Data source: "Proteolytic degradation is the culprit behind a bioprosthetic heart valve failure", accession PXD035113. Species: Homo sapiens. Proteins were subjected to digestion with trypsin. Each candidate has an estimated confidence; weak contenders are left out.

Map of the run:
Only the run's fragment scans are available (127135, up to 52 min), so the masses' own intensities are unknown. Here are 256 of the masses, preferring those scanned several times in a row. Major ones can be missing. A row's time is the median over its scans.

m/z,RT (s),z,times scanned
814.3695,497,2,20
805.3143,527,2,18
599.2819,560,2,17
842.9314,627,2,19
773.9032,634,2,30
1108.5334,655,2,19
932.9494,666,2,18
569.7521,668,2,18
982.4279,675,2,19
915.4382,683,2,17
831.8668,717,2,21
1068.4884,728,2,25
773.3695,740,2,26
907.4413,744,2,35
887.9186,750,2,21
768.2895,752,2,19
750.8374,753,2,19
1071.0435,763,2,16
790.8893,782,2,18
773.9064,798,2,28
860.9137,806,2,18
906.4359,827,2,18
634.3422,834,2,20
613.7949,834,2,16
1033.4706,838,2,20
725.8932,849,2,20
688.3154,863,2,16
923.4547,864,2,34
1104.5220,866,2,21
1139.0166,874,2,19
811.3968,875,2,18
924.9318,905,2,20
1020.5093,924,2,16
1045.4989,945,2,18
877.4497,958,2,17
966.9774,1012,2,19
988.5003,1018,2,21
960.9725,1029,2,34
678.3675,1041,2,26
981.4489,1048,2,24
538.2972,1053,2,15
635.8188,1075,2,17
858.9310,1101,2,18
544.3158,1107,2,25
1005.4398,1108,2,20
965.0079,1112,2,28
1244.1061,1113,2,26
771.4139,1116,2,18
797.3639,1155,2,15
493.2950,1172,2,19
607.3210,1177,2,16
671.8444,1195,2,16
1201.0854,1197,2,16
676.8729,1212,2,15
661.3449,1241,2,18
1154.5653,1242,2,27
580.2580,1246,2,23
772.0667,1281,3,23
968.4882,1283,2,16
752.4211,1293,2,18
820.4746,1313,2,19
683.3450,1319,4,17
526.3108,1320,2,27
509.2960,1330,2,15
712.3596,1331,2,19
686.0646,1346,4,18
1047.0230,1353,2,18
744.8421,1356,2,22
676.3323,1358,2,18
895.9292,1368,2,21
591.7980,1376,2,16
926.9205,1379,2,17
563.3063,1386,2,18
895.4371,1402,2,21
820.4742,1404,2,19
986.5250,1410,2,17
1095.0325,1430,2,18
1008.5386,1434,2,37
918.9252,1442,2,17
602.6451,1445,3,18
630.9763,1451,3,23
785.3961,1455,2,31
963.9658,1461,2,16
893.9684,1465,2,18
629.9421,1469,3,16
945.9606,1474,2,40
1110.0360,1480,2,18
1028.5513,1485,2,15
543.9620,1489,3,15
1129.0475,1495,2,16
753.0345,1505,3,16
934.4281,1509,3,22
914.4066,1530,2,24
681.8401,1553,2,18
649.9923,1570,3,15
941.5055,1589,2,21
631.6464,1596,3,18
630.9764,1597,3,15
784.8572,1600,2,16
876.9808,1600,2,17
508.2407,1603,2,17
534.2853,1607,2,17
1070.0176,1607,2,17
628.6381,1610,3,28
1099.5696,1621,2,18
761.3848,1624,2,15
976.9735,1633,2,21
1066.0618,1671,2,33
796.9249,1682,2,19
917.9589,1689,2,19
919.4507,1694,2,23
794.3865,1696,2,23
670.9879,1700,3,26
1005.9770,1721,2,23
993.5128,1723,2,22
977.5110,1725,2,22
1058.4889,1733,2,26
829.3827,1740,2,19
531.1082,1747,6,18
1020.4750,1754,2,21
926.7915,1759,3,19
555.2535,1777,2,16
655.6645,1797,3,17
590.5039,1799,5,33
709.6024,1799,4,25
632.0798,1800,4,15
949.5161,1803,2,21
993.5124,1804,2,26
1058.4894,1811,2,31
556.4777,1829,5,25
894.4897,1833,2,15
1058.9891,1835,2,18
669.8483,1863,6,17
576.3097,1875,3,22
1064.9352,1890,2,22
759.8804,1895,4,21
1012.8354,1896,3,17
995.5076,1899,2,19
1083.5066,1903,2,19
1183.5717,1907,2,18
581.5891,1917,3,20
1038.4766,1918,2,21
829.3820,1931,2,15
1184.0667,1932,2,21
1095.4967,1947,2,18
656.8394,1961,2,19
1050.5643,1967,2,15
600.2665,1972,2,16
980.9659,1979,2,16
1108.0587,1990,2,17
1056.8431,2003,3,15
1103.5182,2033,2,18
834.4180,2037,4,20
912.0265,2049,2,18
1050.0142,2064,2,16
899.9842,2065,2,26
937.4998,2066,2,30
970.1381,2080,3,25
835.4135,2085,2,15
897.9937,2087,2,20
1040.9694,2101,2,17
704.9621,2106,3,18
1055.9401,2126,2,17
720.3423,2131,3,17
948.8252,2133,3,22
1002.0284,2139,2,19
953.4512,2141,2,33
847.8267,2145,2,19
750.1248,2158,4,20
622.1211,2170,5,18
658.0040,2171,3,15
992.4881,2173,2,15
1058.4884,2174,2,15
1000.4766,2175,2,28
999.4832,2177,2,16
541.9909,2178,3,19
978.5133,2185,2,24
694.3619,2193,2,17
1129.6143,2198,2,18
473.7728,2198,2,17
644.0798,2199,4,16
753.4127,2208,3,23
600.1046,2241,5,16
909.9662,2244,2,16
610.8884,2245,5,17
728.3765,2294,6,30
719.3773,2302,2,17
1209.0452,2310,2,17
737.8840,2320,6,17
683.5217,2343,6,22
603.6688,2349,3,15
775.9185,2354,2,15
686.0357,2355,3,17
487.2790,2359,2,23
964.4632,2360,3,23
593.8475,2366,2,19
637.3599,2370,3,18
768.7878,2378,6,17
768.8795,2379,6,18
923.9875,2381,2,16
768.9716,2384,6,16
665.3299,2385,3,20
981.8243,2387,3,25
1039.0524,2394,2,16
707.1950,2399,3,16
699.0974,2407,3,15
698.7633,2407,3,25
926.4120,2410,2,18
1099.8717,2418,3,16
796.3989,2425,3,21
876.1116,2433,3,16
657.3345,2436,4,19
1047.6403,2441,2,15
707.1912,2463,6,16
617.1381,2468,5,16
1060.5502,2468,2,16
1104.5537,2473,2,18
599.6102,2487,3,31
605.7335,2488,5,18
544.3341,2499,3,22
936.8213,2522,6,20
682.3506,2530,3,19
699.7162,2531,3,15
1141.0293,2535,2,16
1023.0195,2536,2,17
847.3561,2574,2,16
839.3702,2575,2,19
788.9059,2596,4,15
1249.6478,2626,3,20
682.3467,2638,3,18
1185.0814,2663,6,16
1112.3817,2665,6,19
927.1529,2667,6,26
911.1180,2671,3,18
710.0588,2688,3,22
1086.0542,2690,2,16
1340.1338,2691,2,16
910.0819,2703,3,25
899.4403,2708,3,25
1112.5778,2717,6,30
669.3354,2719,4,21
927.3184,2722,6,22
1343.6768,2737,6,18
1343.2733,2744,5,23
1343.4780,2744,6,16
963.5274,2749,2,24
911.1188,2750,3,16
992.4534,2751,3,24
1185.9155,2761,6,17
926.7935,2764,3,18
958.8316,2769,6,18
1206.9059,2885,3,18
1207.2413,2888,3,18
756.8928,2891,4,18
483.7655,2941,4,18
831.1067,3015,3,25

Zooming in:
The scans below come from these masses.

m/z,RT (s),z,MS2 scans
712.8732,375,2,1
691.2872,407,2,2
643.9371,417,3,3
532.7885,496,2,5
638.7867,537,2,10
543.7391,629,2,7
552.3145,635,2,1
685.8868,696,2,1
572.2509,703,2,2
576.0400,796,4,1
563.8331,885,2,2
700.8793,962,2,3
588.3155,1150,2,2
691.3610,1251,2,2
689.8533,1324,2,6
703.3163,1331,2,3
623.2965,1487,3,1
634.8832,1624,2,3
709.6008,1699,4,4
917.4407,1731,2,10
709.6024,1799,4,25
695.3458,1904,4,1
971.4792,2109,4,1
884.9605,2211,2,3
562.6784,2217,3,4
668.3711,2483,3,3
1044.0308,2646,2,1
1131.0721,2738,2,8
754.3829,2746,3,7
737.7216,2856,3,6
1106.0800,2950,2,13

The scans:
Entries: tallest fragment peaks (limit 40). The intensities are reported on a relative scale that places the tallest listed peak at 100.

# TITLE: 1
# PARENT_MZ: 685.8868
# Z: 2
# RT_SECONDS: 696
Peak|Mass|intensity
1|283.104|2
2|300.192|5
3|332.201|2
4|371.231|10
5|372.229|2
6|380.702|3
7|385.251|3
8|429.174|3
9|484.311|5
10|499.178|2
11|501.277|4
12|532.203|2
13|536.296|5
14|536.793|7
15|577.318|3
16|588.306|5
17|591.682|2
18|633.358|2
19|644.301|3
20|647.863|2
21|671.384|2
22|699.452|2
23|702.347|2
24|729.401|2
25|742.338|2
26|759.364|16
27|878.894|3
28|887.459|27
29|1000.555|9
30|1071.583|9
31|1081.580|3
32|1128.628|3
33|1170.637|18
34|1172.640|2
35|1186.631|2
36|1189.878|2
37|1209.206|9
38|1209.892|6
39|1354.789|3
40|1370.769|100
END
Peak labels: b3 at 300.192 | b4 at 371.231 | GNQE internal at 429.174 | b5 at 484.311 | y10 2+ at 536.296 | y11-NH3 2+ at 577.318 | y5 at 588.306 | y12-H2O 2+ at 633.358 | y6 at 702.347 | y7-NH3 at 742.338 | y7 at 759.364 | y8 at 887.459 | y9 at 1000.555 | y10 at 1071.583 | y11 at 1170.637 | precursor at 1370.769
Match: SLVAIKGNQESPK (0.99)

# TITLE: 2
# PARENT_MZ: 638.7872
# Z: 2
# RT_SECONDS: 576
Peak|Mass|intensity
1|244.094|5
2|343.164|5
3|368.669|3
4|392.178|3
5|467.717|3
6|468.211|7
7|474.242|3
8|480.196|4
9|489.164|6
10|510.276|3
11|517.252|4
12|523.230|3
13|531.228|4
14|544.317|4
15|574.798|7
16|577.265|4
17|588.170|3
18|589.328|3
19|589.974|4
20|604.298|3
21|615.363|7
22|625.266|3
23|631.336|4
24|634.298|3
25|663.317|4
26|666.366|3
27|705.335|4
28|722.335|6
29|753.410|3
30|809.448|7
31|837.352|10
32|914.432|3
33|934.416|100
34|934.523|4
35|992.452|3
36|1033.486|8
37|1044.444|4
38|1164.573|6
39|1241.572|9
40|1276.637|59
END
Peak labels: b2 at 244.094 | b3 at 343.164 | y8 2+ at 467.717 | y9 2+ at 517.252 | y6 at 722.335 | y8 at 934.416 | y9 at 1033.486
Match: DQVPDTESETR (0.60)

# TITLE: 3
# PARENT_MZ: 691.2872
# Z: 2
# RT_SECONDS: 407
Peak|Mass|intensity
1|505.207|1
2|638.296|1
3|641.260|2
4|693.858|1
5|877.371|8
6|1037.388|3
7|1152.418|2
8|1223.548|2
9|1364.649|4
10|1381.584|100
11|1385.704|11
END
Peak labels: b4 at 505.207 | y7 at 877.371 | y8 at 1037.388 | y9 at 1152.418
Match: TKDC(cam)PSPC(cam)TC(cam)R (0.90)

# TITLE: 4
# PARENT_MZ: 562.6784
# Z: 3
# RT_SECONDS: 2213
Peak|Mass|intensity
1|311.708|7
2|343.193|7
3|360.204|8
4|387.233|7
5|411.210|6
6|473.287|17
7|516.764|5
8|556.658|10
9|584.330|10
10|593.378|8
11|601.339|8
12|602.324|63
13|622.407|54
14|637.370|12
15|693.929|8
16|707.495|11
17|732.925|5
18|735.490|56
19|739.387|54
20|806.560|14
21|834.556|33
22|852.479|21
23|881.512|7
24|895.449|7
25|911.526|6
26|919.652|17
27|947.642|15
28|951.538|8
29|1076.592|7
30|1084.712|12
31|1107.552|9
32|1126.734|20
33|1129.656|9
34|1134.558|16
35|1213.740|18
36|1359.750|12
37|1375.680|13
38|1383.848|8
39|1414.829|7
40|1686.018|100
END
Peak labels: b6 2+ at 311.708 | y4 at 360.204 | y5 at 473.287 | y6 at 602.324 | b6 at 622.407 | a7 at 707.495 | b7 at 735.490 | y7 at 739.387 | a8 at 806.560 | b8 at 834.556 | y8 at 852.479 | a9 at 919.652 | b9 at 947.642 | y9 at 951.538 | b10 at 1084.712 | b11 at 1213.740 | b13 at 1383.848 | precursor at 1686.018
Match: RALPLALVLHELGAGR (0.99)

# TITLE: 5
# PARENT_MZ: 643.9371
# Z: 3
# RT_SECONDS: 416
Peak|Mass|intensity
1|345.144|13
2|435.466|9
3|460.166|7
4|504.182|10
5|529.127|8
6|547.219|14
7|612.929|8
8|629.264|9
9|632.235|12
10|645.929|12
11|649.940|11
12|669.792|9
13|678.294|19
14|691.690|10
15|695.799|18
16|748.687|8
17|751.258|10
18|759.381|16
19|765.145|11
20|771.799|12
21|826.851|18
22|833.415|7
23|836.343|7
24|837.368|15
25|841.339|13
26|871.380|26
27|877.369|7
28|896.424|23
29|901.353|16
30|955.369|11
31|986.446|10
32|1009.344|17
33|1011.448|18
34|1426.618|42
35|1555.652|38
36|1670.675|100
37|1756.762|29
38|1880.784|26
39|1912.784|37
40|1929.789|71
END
Peak labels: b4 at 504.182 | b6 at 632.235 | y13-NH3 2+ at 669.792 | y13 2+ at 678.294 | y16-H2O 2+ at 826.851 | y17 2+ at 871.380 | y8 at 896.424 | y9 at 1011.448 | y14 at 1426.618 | y15 at 1555.652 | y16 at 1670.675 | precursor at 1929.789
Match: (cam)-MADEAGSEADHEGTHSTK (0.30); or M(cam)ADEAGSEADHEGTHSTK (0.05)

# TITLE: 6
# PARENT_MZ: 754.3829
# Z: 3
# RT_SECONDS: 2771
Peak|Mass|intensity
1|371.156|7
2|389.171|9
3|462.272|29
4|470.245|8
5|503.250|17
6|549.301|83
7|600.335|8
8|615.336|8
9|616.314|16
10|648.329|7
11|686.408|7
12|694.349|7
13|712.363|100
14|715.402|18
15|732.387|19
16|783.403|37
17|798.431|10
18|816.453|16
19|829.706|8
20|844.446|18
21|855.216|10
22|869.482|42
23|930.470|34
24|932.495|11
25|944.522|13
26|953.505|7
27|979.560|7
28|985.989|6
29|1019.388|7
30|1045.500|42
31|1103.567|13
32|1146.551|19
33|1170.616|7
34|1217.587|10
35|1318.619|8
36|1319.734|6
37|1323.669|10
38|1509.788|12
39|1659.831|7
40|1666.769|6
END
Peak labels: TATD internal at 389.171 | y4 at 462.272 | EPLY internal at 503.250 | y5 at 549.301 | y6-H2O at 694.349 | y6 at 712.363 | PLYELV internal at 715.402 | y7 at 783.403 | a7 at 816.453 | b7 at 844.446 | y8 at 930.470 | y9 at 1045.500 | y10 at 1146.551 | y11 at 1217.587 | y12 at 1318.619 | y15 at 1659.831
Match: VEPLYELVTATDFAYSSTVR (0.99)

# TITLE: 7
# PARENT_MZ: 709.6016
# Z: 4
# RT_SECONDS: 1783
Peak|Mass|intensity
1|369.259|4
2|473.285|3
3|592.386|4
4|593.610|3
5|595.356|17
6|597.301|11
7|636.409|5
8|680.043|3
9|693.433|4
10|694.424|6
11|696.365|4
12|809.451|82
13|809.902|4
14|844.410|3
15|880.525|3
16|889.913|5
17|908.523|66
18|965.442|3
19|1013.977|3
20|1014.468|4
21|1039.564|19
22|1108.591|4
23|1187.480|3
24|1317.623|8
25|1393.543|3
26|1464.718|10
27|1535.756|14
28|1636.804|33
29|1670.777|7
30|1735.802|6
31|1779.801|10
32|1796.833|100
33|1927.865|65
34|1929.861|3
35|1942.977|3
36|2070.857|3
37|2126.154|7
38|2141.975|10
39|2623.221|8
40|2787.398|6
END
Peak labels: b3 at 369.259 | y4 at 592.386 | b5 at 595.356 | y5 at 693.433 | b6 at 694.424 | b7 at 809.451 | y13-H2O 2+ at 809.902 | a8 at 880.525 | y14-H2O 2+ at 889.913 | b8 at 908.523 | y16 2+ at 1013.977 | b9 at 1039.564 | y11 at 1464.718 | y12 at 1535.756 | y13 at 1636.804 | y14-NH3 at 1779.801 | y14 at 1796.833 | y15 at 1927.865 | y17 at 2141.975 | y21 at 2623.221
Match: LVRPEVDVMC(cam)TAFHDNEETFLK(cam)K (0.50); or LVRPEVDVMC(cam)TAFH(cam)DNEETFLKK (0.05)

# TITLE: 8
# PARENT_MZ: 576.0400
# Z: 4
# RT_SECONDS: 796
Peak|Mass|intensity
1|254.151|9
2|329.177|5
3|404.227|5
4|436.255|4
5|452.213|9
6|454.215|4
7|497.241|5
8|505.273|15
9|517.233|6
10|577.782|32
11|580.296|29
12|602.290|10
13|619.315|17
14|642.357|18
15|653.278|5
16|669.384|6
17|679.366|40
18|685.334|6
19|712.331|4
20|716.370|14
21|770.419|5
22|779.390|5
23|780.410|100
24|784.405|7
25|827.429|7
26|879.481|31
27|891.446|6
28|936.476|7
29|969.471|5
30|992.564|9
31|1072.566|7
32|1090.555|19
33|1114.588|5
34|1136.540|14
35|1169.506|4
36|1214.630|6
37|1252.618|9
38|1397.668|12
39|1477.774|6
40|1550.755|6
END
Peak labels: y4 at 404.227 | y5 at 505.273 | y6-NH3 at 602.290 | y6 at 619.315 | y7 at 716.370 | b17-NH3 2+ at 969.471
Match: FWKDNLQHKDSSVPNTGTAR (0.90)

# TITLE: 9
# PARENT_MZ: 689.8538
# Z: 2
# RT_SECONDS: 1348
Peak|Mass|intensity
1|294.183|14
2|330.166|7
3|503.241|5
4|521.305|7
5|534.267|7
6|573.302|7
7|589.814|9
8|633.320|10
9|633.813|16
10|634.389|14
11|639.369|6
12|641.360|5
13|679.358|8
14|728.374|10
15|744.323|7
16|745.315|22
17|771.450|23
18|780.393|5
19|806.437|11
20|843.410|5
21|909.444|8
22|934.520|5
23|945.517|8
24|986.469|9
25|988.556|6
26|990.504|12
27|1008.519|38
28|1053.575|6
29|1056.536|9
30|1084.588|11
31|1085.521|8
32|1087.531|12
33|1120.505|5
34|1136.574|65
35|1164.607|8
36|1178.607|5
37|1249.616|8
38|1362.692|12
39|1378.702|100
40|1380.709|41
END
Peak labels: y2 at 294.183 | a3 at 330.166 | y4 at 521.305 | b9-H2O 2+ at 534.267 | y10 2+ at 633.320 | y5 at 634.389 | b6 at 745.315 | y6 at 771.450 | y7 at 934.520 | b8 at 986.469 | b9 at 1085.521 | y9 at 1136.574 | precursor at 1378.702
Match: LEDSYHLQVFK (0.99)

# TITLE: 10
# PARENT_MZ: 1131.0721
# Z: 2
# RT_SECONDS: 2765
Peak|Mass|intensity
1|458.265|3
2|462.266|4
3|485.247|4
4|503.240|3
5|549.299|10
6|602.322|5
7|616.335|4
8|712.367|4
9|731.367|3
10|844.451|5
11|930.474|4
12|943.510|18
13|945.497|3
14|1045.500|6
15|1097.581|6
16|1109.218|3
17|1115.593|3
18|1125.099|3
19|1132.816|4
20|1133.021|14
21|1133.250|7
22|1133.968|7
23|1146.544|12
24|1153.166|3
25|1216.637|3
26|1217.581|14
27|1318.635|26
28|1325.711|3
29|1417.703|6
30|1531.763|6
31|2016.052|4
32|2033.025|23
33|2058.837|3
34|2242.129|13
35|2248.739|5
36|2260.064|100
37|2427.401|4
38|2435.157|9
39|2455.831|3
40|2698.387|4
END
The same neutral mass as scan 6, in a different charge state and at about the same time. Recurring here: that scan's y4, y5, y6, y8, y9, y10, y11 and y12.
Peak labels: y4 at 462.266 | y5 at 549.299 | b5 at 602.322 | PLYEL internal at 616.335 | y6 at 712.367 | b6 at 731.367 | b7 at 844.451 | y8 at 930.474 | b8 at 943.510 | y9 at 1045.500 | b10-H2O at 1097.581 | b10 at 1115.593 | y10 at 1146.544 | b11 at 1216.637 | y11 at 1217.581 | y12 at 1318.635 | y13 at 1417.703 | b14-H2O at 1531.763 | y18 at 2033.025
Match: VEPLYELVTATDFAYSSTVR (0.99)

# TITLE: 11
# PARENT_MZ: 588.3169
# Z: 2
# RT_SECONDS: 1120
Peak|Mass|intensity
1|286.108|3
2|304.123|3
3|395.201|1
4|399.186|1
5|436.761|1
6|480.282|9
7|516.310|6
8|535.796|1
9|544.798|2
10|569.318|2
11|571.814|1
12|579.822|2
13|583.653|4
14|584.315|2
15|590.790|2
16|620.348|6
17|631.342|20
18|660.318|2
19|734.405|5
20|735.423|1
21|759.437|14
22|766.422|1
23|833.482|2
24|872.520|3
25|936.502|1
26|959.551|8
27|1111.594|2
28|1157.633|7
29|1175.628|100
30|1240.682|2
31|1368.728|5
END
Peak labels: b3-H2O at 286.108 | b4-H2O at 399.186 | y7 2+ at 436.761 | y8 2+ at 480.282 | y4 at 516.310 | y9-H2O 2+ at 535.796 | y9 2+ at 544.798 | y5 at 631.342 | b6 at 660.318 | y6 at 759.437 | y7 at 872.520 | y8 at 959.551 | precursor at 1175.628
Match: SESLKDVLER (0.99)

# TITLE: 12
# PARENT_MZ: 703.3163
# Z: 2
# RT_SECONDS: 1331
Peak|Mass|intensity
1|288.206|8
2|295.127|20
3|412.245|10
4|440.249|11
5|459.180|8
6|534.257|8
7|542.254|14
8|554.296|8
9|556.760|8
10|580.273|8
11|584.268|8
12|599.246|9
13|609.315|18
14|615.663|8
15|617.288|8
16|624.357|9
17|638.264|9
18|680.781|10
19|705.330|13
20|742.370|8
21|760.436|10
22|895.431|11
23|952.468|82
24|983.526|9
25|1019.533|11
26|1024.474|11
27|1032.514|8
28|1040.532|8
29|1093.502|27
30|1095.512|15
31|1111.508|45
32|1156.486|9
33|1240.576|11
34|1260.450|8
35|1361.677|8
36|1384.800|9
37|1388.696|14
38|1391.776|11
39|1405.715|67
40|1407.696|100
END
Peak labels: y2 at 295.127 | b8 at 895.431 | b9 at 1024.474 | b10-H2O at 1093.502 | b10 at 1111.508 | b11-H2O at 1240.576
Match: MLIHPTDSESFE (0.90)

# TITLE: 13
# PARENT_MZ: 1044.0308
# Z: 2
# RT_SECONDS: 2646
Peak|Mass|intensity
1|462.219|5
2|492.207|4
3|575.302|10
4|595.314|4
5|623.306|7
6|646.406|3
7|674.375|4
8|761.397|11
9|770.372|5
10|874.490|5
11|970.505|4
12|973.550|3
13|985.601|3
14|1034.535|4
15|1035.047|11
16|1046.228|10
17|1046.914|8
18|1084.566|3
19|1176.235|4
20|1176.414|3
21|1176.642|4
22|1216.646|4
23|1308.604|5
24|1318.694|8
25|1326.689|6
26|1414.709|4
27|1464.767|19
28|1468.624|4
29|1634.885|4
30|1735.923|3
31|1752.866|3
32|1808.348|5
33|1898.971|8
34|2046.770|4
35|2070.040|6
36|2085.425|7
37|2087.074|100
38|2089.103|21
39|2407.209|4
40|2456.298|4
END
Peak labels: y4 at 462.219 | b5-H2O at 492.207 | y5 at 575.302 | a6 at 595.314 | b6 at 623.306 | y6 at 674.375 | y7 at 761.397 | b7 at 770.372 | y8 at 874.490 | b18 2+ at 970.505 | y9 at 973.550 | y11 at 1216.646 | y13 at 1464.767 | y15 at 1634.885 | y16 at 1735.923 | y17 at 1898.971
Match: STYTGIFTDQVLSVLKGEE (0.99)

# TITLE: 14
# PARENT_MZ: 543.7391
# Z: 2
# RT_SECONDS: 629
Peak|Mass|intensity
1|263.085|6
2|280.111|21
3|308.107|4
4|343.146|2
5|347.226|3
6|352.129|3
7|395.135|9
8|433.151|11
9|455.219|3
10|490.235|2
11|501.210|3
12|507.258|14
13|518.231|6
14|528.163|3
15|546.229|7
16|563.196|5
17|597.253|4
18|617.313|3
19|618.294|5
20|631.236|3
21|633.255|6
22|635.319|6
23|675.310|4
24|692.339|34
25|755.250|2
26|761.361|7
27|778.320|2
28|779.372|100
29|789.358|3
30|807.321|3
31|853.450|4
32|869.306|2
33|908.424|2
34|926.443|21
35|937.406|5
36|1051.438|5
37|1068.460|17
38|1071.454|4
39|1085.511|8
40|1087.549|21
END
Peak labels: a2 at 280.111 | b2 at 308.107 | y3 at 347.226 | b3 at 395.135 | SGQC(cam) internal at 433.151 | y4-NH3 at 490.235 | y4 at 507.258 | b5-NH3 at 563.196 | y5-H2O at 617.313 | y5-NH3 at 618.294 | y5 at 635.319 | y6-NH3 at 675.310 | y6 at 692.339 | y7-H2O at 761.361 | y7 at 779.372 | y8-H2O at 908.424 | y8 at 926.443
Match: C(cam)FSGQC(cam)ISK (0.99)

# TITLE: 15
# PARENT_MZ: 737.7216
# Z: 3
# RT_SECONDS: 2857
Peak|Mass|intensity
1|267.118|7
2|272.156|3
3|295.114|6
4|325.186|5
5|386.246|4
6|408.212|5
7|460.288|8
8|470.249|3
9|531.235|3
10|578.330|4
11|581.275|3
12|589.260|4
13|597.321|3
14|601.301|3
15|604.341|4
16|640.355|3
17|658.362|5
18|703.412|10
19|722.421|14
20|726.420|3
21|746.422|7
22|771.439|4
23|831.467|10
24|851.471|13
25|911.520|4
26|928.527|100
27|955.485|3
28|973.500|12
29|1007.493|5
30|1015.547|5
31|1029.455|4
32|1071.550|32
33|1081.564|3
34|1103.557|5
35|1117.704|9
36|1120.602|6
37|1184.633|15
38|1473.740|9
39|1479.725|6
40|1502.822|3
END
Peak labels: PGAV internal at 325.186 | y5 at 604.341 | b6-H2O at 640.355 | b6 at 658.362 | y6 at 703.412 | b7 at 771.439 | y8 at 831.467 | y9 at 928.527 | b9-H2O at 955.485 | b9 at 973.500
Match: ATLVC(cam)LISDFYPGAVTVAWK (0.90)

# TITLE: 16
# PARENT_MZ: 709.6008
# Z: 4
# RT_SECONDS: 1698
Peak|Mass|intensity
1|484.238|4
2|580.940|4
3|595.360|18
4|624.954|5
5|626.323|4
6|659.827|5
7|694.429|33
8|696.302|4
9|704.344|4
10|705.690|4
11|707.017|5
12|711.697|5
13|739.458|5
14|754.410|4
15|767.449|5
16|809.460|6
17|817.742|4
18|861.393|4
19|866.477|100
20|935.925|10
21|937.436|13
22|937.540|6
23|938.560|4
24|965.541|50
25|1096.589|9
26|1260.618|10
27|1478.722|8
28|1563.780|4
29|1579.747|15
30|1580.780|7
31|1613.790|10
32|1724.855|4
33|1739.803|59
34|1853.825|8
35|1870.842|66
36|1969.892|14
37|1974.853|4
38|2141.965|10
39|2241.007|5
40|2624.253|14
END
Peak labels: b5 at 595.360 | b6 at 694.429 | y11 2+ at 704.344 | y14-H2O 2+ at 861.393 | b7 at 866.477 | y15 2+ at 935.925 | a8 at 937.540 | b8 at 965.541 | b9 at 1096.589 | y10 at 1260.618 | y12 at 1478.722 | y13 at 1579.747 | y14 at 1739.803 | y15-NH3 at 1853.825 | y15 at 1870.842 | y16 at 1969.892 | y17 at 2141.965 | y18 at 2241.007
Match: LVRPEVD(cam)VMC(cam)TAFHDNEETFLKK (0.40)

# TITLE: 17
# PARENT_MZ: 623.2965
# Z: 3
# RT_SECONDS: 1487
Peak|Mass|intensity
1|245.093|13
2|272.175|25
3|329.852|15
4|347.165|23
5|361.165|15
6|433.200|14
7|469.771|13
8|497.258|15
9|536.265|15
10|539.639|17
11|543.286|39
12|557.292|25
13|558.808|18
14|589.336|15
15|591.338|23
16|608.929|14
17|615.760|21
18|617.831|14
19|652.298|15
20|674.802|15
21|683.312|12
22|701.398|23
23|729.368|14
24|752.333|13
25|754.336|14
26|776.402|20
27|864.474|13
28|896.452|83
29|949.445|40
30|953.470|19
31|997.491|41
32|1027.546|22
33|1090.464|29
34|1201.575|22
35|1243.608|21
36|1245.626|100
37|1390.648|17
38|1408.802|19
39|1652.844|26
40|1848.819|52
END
Peak labels: b5 at 683.312 | b6-H2O at 752.333 | y8 at 896.452 | y9 at 997.491
Match: YKEDFSTTGT(-h2o)AYFEVK (0.20); or YKEDFSTTGTAYFE(-h2o)VK (0.15)

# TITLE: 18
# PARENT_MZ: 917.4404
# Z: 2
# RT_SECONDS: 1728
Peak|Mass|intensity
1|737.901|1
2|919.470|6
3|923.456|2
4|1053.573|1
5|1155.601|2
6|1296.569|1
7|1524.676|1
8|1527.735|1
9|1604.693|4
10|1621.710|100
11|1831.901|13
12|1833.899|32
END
Peak labels: y8 at 923.456 | y11 at 1296.569 | y13 at 1524.676 | y14-NH3 at 1604.693 | y14 at 1621.710
Match: LVPPMEEDYPQFGSPK (0.90)

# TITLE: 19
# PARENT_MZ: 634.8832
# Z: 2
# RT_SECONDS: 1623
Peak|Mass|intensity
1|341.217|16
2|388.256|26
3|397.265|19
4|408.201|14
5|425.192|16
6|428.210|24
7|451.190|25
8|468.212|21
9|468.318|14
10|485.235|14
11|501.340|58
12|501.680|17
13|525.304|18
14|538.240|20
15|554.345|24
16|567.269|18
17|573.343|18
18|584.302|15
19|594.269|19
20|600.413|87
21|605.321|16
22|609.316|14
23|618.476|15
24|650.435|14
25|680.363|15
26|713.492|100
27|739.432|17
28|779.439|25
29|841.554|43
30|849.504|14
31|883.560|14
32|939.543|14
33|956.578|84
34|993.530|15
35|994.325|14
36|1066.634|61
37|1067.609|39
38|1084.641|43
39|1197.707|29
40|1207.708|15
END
Peak labels: QLV internal at 341.217 | y4 at 388.256 | b4 at 428.210 | LQDQ internal at 485.235 | y5 at 501.340 | y6 at 600.413 | y7 at 713.492 | y8 at 841.554 | y9-NH3 at 939.543 | y9 at 956.578 | y10-H2O at 1066.634 | y10-NH3 at 1067.609 | y10 at 1084.641 | y11 at 1197.707
Match: ALQDQLVLVAAK (0.99)

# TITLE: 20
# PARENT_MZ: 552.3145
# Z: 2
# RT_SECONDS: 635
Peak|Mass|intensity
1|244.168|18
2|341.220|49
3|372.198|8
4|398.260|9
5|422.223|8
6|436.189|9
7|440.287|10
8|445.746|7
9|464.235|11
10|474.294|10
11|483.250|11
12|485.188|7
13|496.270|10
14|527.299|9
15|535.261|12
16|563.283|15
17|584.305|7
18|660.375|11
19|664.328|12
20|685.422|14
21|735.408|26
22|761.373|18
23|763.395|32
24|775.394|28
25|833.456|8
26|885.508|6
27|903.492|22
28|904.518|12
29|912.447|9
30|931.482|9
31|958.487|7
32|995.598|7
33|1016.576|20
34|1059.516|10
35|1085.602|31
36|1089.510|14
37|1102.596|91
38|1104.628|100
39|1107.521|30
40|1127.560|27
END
Peak labels: y2 at 244.168 | y3 at 341.220 | b8-NH3 2+ at 422.223 | y4 at 440.287 | b5-H2O at 483.250 | y6 at 660.375 | b6 at 664.328 | b7 at 763.395 | y7 at 775.394 | y8 at 903.492 | y9 at 1016.576
Match: SLKDGYVPPK (0.90)

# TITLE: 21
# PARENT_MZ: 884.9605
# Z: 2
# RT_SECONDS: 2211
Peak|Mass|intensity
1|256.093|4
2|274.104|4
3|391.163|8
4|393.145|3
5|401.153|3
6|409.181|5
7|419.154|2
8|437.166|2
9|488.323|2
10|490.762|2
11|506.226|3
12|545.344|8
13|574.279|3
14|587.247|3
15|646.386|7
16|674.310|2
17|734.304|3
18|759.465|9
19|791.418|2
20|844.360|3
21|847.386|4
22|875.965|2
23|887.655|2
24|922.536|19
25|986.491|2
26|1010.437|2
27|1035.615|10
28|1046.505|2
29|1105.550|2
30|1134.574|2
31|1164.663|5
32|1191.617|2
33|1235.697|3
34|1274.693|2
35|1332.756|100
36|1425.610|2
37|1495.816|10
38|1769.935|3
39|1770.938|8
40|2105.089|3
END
Peak labels: b3-H2O at 256.093 | b3 at 274.104 | b4-H2O at 419.154 | b4 at 437.166 | y4 at 488.323 | y5 at 545.344 | b6-H2O at 587.247 | y6 at 646.386 | b7 at 734.304 | y7 at 759.465 | b8 at 847.386 | precursor-H2O 2+ at 875.965 | y8 at 922.536 | b9 at 1010.437 | y9 at 1035.615 | y10 at 1164.663 | y11 at 1235.697 | y12 at 1332.756 | y13 at 1495.816
Match: GDTYPAELYITGSILR (0.99)

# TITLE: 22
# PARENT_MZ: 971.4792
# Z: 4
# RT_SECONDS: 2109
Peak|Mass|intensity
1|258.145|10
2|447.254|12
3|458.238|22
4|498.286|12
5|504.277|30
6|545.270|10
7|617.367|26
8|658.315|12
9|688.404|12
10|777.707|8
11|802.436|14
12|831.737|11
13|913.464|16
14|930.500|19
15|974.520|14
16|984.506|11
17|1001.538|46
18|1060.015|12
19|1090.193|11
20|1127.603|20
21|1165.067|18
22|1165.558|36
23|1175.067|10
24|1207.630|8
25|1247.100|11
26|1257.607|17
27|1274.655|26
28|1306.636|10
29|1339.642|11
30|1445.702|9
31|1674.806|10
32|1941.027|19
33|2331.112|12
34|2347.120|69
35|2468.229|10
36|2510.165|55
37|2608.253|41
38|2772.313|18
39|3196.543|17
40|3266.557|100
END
Peak labels: y2-NH3 at 258.145 | y4 at 447.254 | y5 at 504.277 | y6 at 617.367 | b12-NH3 2+ at 658.315 | y7 at 688.404 | y8 at 802.436 | y9-NH3 at 913.464 | y9 at 930.500 | y10-NH3 at 984.506 | y10 at 1001.538 | b23-H2O 2+ at 1165.067 | b23-NH3 2+ at 1165.558 | b24-NH3 2+ at 1247.100 | y12-NH3 at 1257.607 | y12 at 1274.655 | b13 at 1445.702 | b23 at 2347.120 | b24 at 2510.165 | b31 at 3266.557
Match: TYGLM(ox)DSHAVLQISSAKPSDAGTYVC(cam)LAQNALGTAQK (0.90)

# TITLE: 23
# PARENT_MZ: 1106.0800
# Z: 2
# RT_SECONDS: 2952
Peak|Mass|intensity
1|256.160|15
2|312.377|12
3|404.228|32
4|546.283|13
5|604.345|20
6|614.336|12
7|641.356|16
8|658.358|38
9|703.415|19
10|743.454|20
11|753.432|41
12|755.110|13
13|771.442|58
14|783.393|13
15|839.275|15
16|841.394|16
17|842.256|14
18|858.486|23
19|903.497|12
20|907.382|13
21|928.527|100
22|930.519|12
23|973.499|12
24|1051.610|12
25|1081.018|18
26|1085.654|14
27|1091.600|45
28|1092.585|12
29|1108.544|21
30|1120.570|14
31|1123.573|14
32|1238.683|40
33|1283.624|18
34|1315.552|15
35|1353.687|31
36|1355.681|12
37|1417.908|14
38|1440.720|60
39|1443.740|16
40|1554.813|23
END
The same neutral mass as scan 15, at another charge, but 2 min later. Recurring here: scan 15's b6, b7, b9, y5, y6 and y9.
Peak labels: y3 at 404.228 | y5 at 604.345 | b6 at 658.358 | y6 at 703.415 | b7-H2O at 753.432 | b7 at 771.442 | b8 at 858.486 | y9 at 928.527 | b9 at 973.499 | y10 at 1091.600 | b10 at 1120.570 | b11 at 1283.624 | y12 at 1353.687 | y13 at 1440.720
Match: ATLVC(cam)LISDFYPGAVTVAWK (0.90)

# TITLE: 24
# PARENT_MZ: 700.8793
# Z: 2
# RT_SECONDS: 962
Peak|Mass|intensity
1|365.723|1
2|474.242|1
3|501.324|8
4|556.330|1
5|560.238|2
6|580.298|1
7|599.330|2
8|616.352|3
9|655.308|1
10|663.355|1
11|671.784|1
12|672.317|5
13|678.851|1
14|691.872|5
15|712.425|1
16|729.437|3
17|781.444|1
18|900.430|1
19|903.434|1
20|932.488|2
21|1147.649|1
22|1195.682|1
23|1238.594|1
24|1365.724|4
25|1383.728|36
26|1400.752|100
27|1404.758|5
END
Peak labels: y4 at 501.324 | y5-NH3 at 599.330 | y5 at 616.352 | b6 at 672.317 | precursor-H2O 2+ at 691.872 | y6 at 729.437 | b8 at 900.430 | precursor at 1400.752
Match: QLVESDIN(deam)GLRR (0.90)

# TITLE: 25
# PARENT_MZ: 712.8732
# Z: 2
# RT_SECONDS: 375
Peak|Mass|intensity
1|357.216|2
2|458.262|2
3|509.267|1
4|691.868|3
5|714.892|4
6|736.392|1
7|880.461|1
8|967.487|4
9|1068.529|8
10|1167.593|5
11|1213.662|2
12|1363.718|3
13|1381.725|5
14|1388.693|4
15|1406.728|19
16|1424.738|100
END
Peak labels: b3 at 357.216 | b4 at 458.262 | y6 at 736.392 | y8 at 880.461 | y9 at 967.487 | y10 at 1068.529 | y11 at 1167.593 | precursor at 1424.738
Match: EKVTSGSTTTTR(cit)R (0.35)

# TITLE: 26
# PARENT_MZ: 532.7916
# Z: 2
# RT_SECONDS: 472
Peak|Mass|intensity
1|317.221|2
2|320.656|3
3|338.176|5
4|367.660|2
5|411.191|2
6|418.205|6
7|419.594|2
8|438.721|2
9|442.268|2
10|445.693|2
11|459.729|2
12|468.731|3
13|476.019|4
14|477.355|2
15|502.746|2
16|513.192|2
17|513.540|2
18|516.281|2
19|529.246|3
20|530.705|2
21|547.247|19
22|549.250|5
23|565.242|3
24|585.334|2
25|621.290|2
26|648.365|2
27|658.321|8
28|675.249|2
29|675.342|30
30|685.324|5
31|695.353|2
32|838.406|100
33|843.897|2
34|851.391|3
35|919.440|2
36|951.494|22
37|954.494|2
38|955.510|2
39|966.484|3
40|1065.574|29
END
Peak labels: y5 2+ at 338.176 | y6-NH3 2+ at 411.191 | y3 at 418.205 | y4 at 547.247 | y5-NH3 at 658.321 | y5 at 675.342 | y6 at 838.406 | y7 at 951.494
Match: IIYKENER (0.99)

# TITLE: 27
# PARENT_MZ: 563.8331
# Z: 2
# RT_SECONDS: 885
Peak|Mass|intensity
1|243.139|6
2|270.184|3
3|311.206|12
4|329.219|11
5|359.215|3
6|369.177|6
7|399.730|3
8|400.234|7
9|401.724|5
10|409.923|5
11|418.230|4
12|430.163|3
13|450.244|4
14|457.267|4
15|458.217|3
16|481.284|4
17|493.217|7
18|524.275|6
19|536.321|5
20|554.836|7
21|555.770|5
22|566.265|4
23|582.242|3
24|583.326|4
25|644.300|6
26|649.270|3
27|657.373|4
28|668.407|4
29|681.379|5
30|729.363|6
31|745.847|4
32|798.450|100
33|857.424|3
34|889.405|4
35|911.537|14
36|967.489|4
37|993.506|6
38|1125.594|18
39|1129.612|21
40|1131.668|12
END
Peak labels: no ion series assigned
Match: none found

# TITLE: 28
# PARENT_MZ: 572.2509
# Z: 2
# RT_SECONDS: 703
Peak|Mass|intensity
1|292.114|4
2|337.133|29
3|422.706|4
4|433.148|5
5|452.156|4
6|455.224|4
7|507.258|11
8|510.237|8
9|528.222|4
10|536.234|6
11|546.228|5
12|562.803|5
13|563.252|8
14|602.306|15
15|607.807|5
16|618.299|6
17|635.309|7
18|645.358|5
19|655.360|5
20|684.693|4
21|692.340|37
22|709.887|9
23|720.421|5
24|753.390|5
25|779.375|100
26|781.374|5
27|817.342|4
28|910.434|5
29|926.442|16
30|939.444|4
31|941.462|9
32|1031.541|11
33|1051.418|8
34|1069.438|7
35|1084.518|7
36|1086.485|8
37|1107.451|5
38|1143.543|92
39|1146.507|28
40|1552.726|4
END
Relative to scan 14, the neutral mass is about 57.02 Da heavier. Recurring here: scan 14's y4, y5, y6, y7 and y8. Moved by the same mass: that scan's b3 to 452.156.
Peak labels: a2 at 337.133 | SGQC(cam) internal at 433.148 | b3 at 452.156 | y4 at 507.258 | precursor-H2O 2+ at 563.252 | y5-NH3 at 618.299 | y5 at 635.309 | y6 at 692.340 | y7 at 779.375 | y8 at 926.442
Match: (cam)-C(cam)FSGQC(cam)ISK (0.90)

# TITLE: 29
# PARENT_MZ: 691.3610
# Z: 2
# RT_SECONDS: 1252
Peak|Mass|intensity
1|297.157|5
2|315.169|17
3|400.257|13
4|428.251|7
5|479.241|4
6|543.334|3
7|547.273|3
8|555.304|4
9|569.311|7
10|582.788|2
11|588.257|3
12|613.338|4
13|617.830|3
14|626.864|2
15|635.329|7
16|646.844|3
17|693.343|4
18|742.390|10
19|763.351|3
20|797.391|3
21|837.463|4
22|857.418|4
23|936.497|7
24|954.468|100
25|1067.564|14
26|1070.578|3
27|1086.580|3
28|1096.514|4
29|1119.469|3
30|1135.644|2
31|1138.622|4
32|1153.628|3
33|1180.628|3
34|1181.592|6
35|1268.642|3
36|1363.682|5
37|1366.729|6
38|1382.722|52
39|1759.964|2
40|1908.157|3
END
Peak labels: b3-H2O at 297.157 | b3 at 315.169 | a4 at 400.257 | b4 at 428.251 | y9-NH3 2+ at 582.788 | y4 at 613.338 | y5 at 742.390 | y6 at 857.418 | y7 at 954.468 | y8 at 1067.564 | y9 at 1181.592 | y10 at 1268.642
Match: ISNIPDEYFKR (0.99)

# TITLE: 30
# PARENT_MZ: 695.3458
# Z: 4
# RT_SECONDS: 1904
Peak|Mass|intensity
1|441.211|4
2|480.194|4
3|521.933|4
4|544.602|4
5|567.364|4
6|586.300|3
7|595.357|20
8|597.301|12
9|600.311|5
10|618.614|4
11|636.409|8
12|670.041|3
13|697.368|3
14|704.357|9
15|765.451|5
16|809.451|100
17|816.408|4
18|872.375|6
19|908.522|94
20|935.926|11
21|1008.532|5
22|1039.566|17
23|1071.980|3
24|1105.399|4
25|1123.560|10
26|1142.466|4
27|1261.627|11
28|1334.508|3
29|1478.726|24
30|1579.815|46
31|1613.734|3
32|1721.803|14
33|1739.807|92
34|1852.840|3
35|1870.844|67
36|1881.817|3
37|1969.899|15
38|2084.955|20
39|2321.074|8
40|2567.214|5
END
Peak labels: C(cam)TAF internal at 480.194 | a5 at 567.364 | b5 at 595.357 | y5 at 636.409 | y11 2+ at 704.357 | y6 at 765.451 | b7 at 809.451 | b8 at 908.522 | y15 2+ at 935.926 | y8 at 1008.532 | b9 at 1039.566 | b18 2+ at 1071.980 | y9 at 1123.560 | y12 at 1478.726 | y14-H2O at 1721.803 | y14 at 1739.807 | y15-H2O at 1852.840 | y15 at 1870.844 | y16 at 1969.899 | y17 at 2084.955
Match: LVRPEVDVMC(cam)TAFHDNEETFLKK (0.99)

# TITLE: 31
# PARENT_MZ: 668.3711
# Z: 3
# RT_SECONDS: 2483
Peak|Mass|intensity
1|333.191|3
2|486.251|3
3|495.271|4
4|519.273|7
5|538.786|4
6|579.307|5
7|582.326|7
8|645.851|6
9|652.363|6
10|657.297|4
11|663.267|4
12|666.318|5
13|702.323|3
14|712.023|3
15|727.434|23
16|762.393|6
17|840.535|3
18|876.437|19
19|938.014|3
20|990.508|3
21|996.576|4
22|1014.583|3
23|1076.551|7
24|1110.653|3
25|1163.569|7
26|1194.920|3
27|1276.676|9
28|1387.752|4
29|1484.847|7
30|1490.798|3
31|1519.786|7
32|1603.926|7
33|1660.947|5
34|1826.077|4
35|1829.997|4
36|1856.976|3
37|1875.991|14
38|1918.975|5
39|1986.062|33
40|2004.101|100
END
Peak labels: y2 at 333.191 | y7-H2O 2+ at 486.251 | y7 2+ at 495.271 | y3 at 519.273 | y8 2+ at 538.786 | b7 at 727.434 | y5 at 762.393 | b8 at 840.535 | y6 at 876.437 | y16 2+ at 938.014 | b10-H2O at 996.576 | b10 at 1014.583 | y8 at 1076.551 | b11-NH3 at 1110.653 | y9 at 1163.569 | y10 at 1276.676 | b14 at 1484.847 | y12 at 1490.798 | b16 at 1856.976
Match: KGDVLTLLSSINKDWWK (0.99)

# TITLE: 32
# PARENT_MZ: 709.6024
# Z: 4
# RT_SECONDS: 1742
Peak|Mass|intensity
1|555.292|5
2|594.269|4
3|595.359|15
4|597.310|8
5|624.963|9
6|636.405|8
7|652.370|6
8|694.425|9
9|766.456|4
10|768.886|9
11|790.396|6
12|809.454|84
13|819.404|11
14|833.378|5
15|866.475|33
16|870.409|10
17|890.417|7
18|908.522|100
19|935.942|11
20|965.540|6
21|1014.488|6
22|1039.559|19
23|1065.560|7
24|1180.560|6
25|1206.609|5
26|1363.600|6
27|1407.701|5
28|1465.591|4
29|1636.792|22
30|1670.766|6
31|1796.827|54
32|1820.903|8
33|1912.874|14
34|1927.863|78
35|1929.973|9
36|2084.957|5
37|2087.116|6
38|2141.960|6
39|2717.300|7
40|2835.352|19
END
Peak labels: b5 at 595.359 | y5 at 636.405 | b6 at 694.425 | b7 at 809.454 | b14-H2O 2+ at 819.404 | y14-NH3 2+ at 890.417 | b8 at 908.522 | b9 at 1039.559 | y8 at 1065.560 | y13 at 1636.792 | y14 at 1796.827 | y15 at 1927.863 | y17 at 2141.960
Match: LVRPEVDVMC(cam)TAFHDNEE(cam)TFLKK (0.15); or LVRPEVDVMC(cam)TAFHDNE(cam)ETFLKK (0.15)

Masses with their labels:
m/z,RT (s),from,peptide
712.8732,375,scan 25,EKVTSGSTTTTR(cit)R (only a guess)
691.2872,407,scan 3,TKDC(cam)PSPC(cam)TC(cam)R
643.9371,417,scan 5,(cam)-MADEAGSEADHEGTHSTK (only a guess)
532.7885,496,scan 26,IIYKENER
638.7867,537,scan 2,DQVPDTESETR (uncertain)
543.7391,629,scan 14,C(cam)FSGQC(cam)ISK
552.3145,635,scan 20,SLKDGYVPPK
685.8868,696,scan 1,SLVAIKGNQESPK
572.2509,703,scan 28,(cam)-C(cam)FSGQC(cam)ISK
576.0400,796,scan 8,FWKDNLQHKDSSVPNTGTAR
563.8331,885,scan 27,unassigned
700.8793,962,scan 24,QLVESDIN(deam)GLRR
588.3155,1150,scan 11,SESLKDVLER
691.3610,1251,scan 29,ISNIPDEYFKR
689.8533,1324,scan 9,LEDSYHLQVFK
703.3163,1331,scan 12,MLIHPTDSESFE
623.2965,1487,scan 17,YKEDFSTTGT(-h2o)AYFEVK (only a guess)
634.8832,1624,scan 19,ALQDQLVLVAAK
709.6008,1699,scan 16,LVRPEVD(cam)VMC(cam)TAFHDNEETFLKK (only a guess)
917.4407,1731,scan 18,LVPPMEEDYPQFGSPK
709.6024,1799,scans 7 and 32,LVRPEVDVMC(cam)TAFHDNEETFLK(cam)K (uncertain)
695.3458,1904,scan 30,LVRPEVDVMC(cam)TAFHDNEETFLKK
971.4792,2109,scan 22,TYGLM(ox)DSHAVLQISSAKPSDAGTYVC(cam)LAQNALGTAQK
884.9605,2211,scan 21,GDTYPAELYITGSILR
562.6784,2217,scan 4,RALPLALVLHELGAGR
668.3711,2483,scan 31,KGDVLTLLSSINKDWWK
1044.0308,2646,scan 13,STYTGIFTDQVLSVLKGEE
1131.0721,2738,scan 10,VEPLYELVTATDFAYSSTVR
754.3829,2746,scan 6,VEPLYELVTATDFAYSSTVR
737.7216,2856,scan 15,ATLVC(cam)LISDFYPGAVTVAWK
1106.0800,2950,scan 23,ATLVC(cam)LISDFYPGAVTVAWK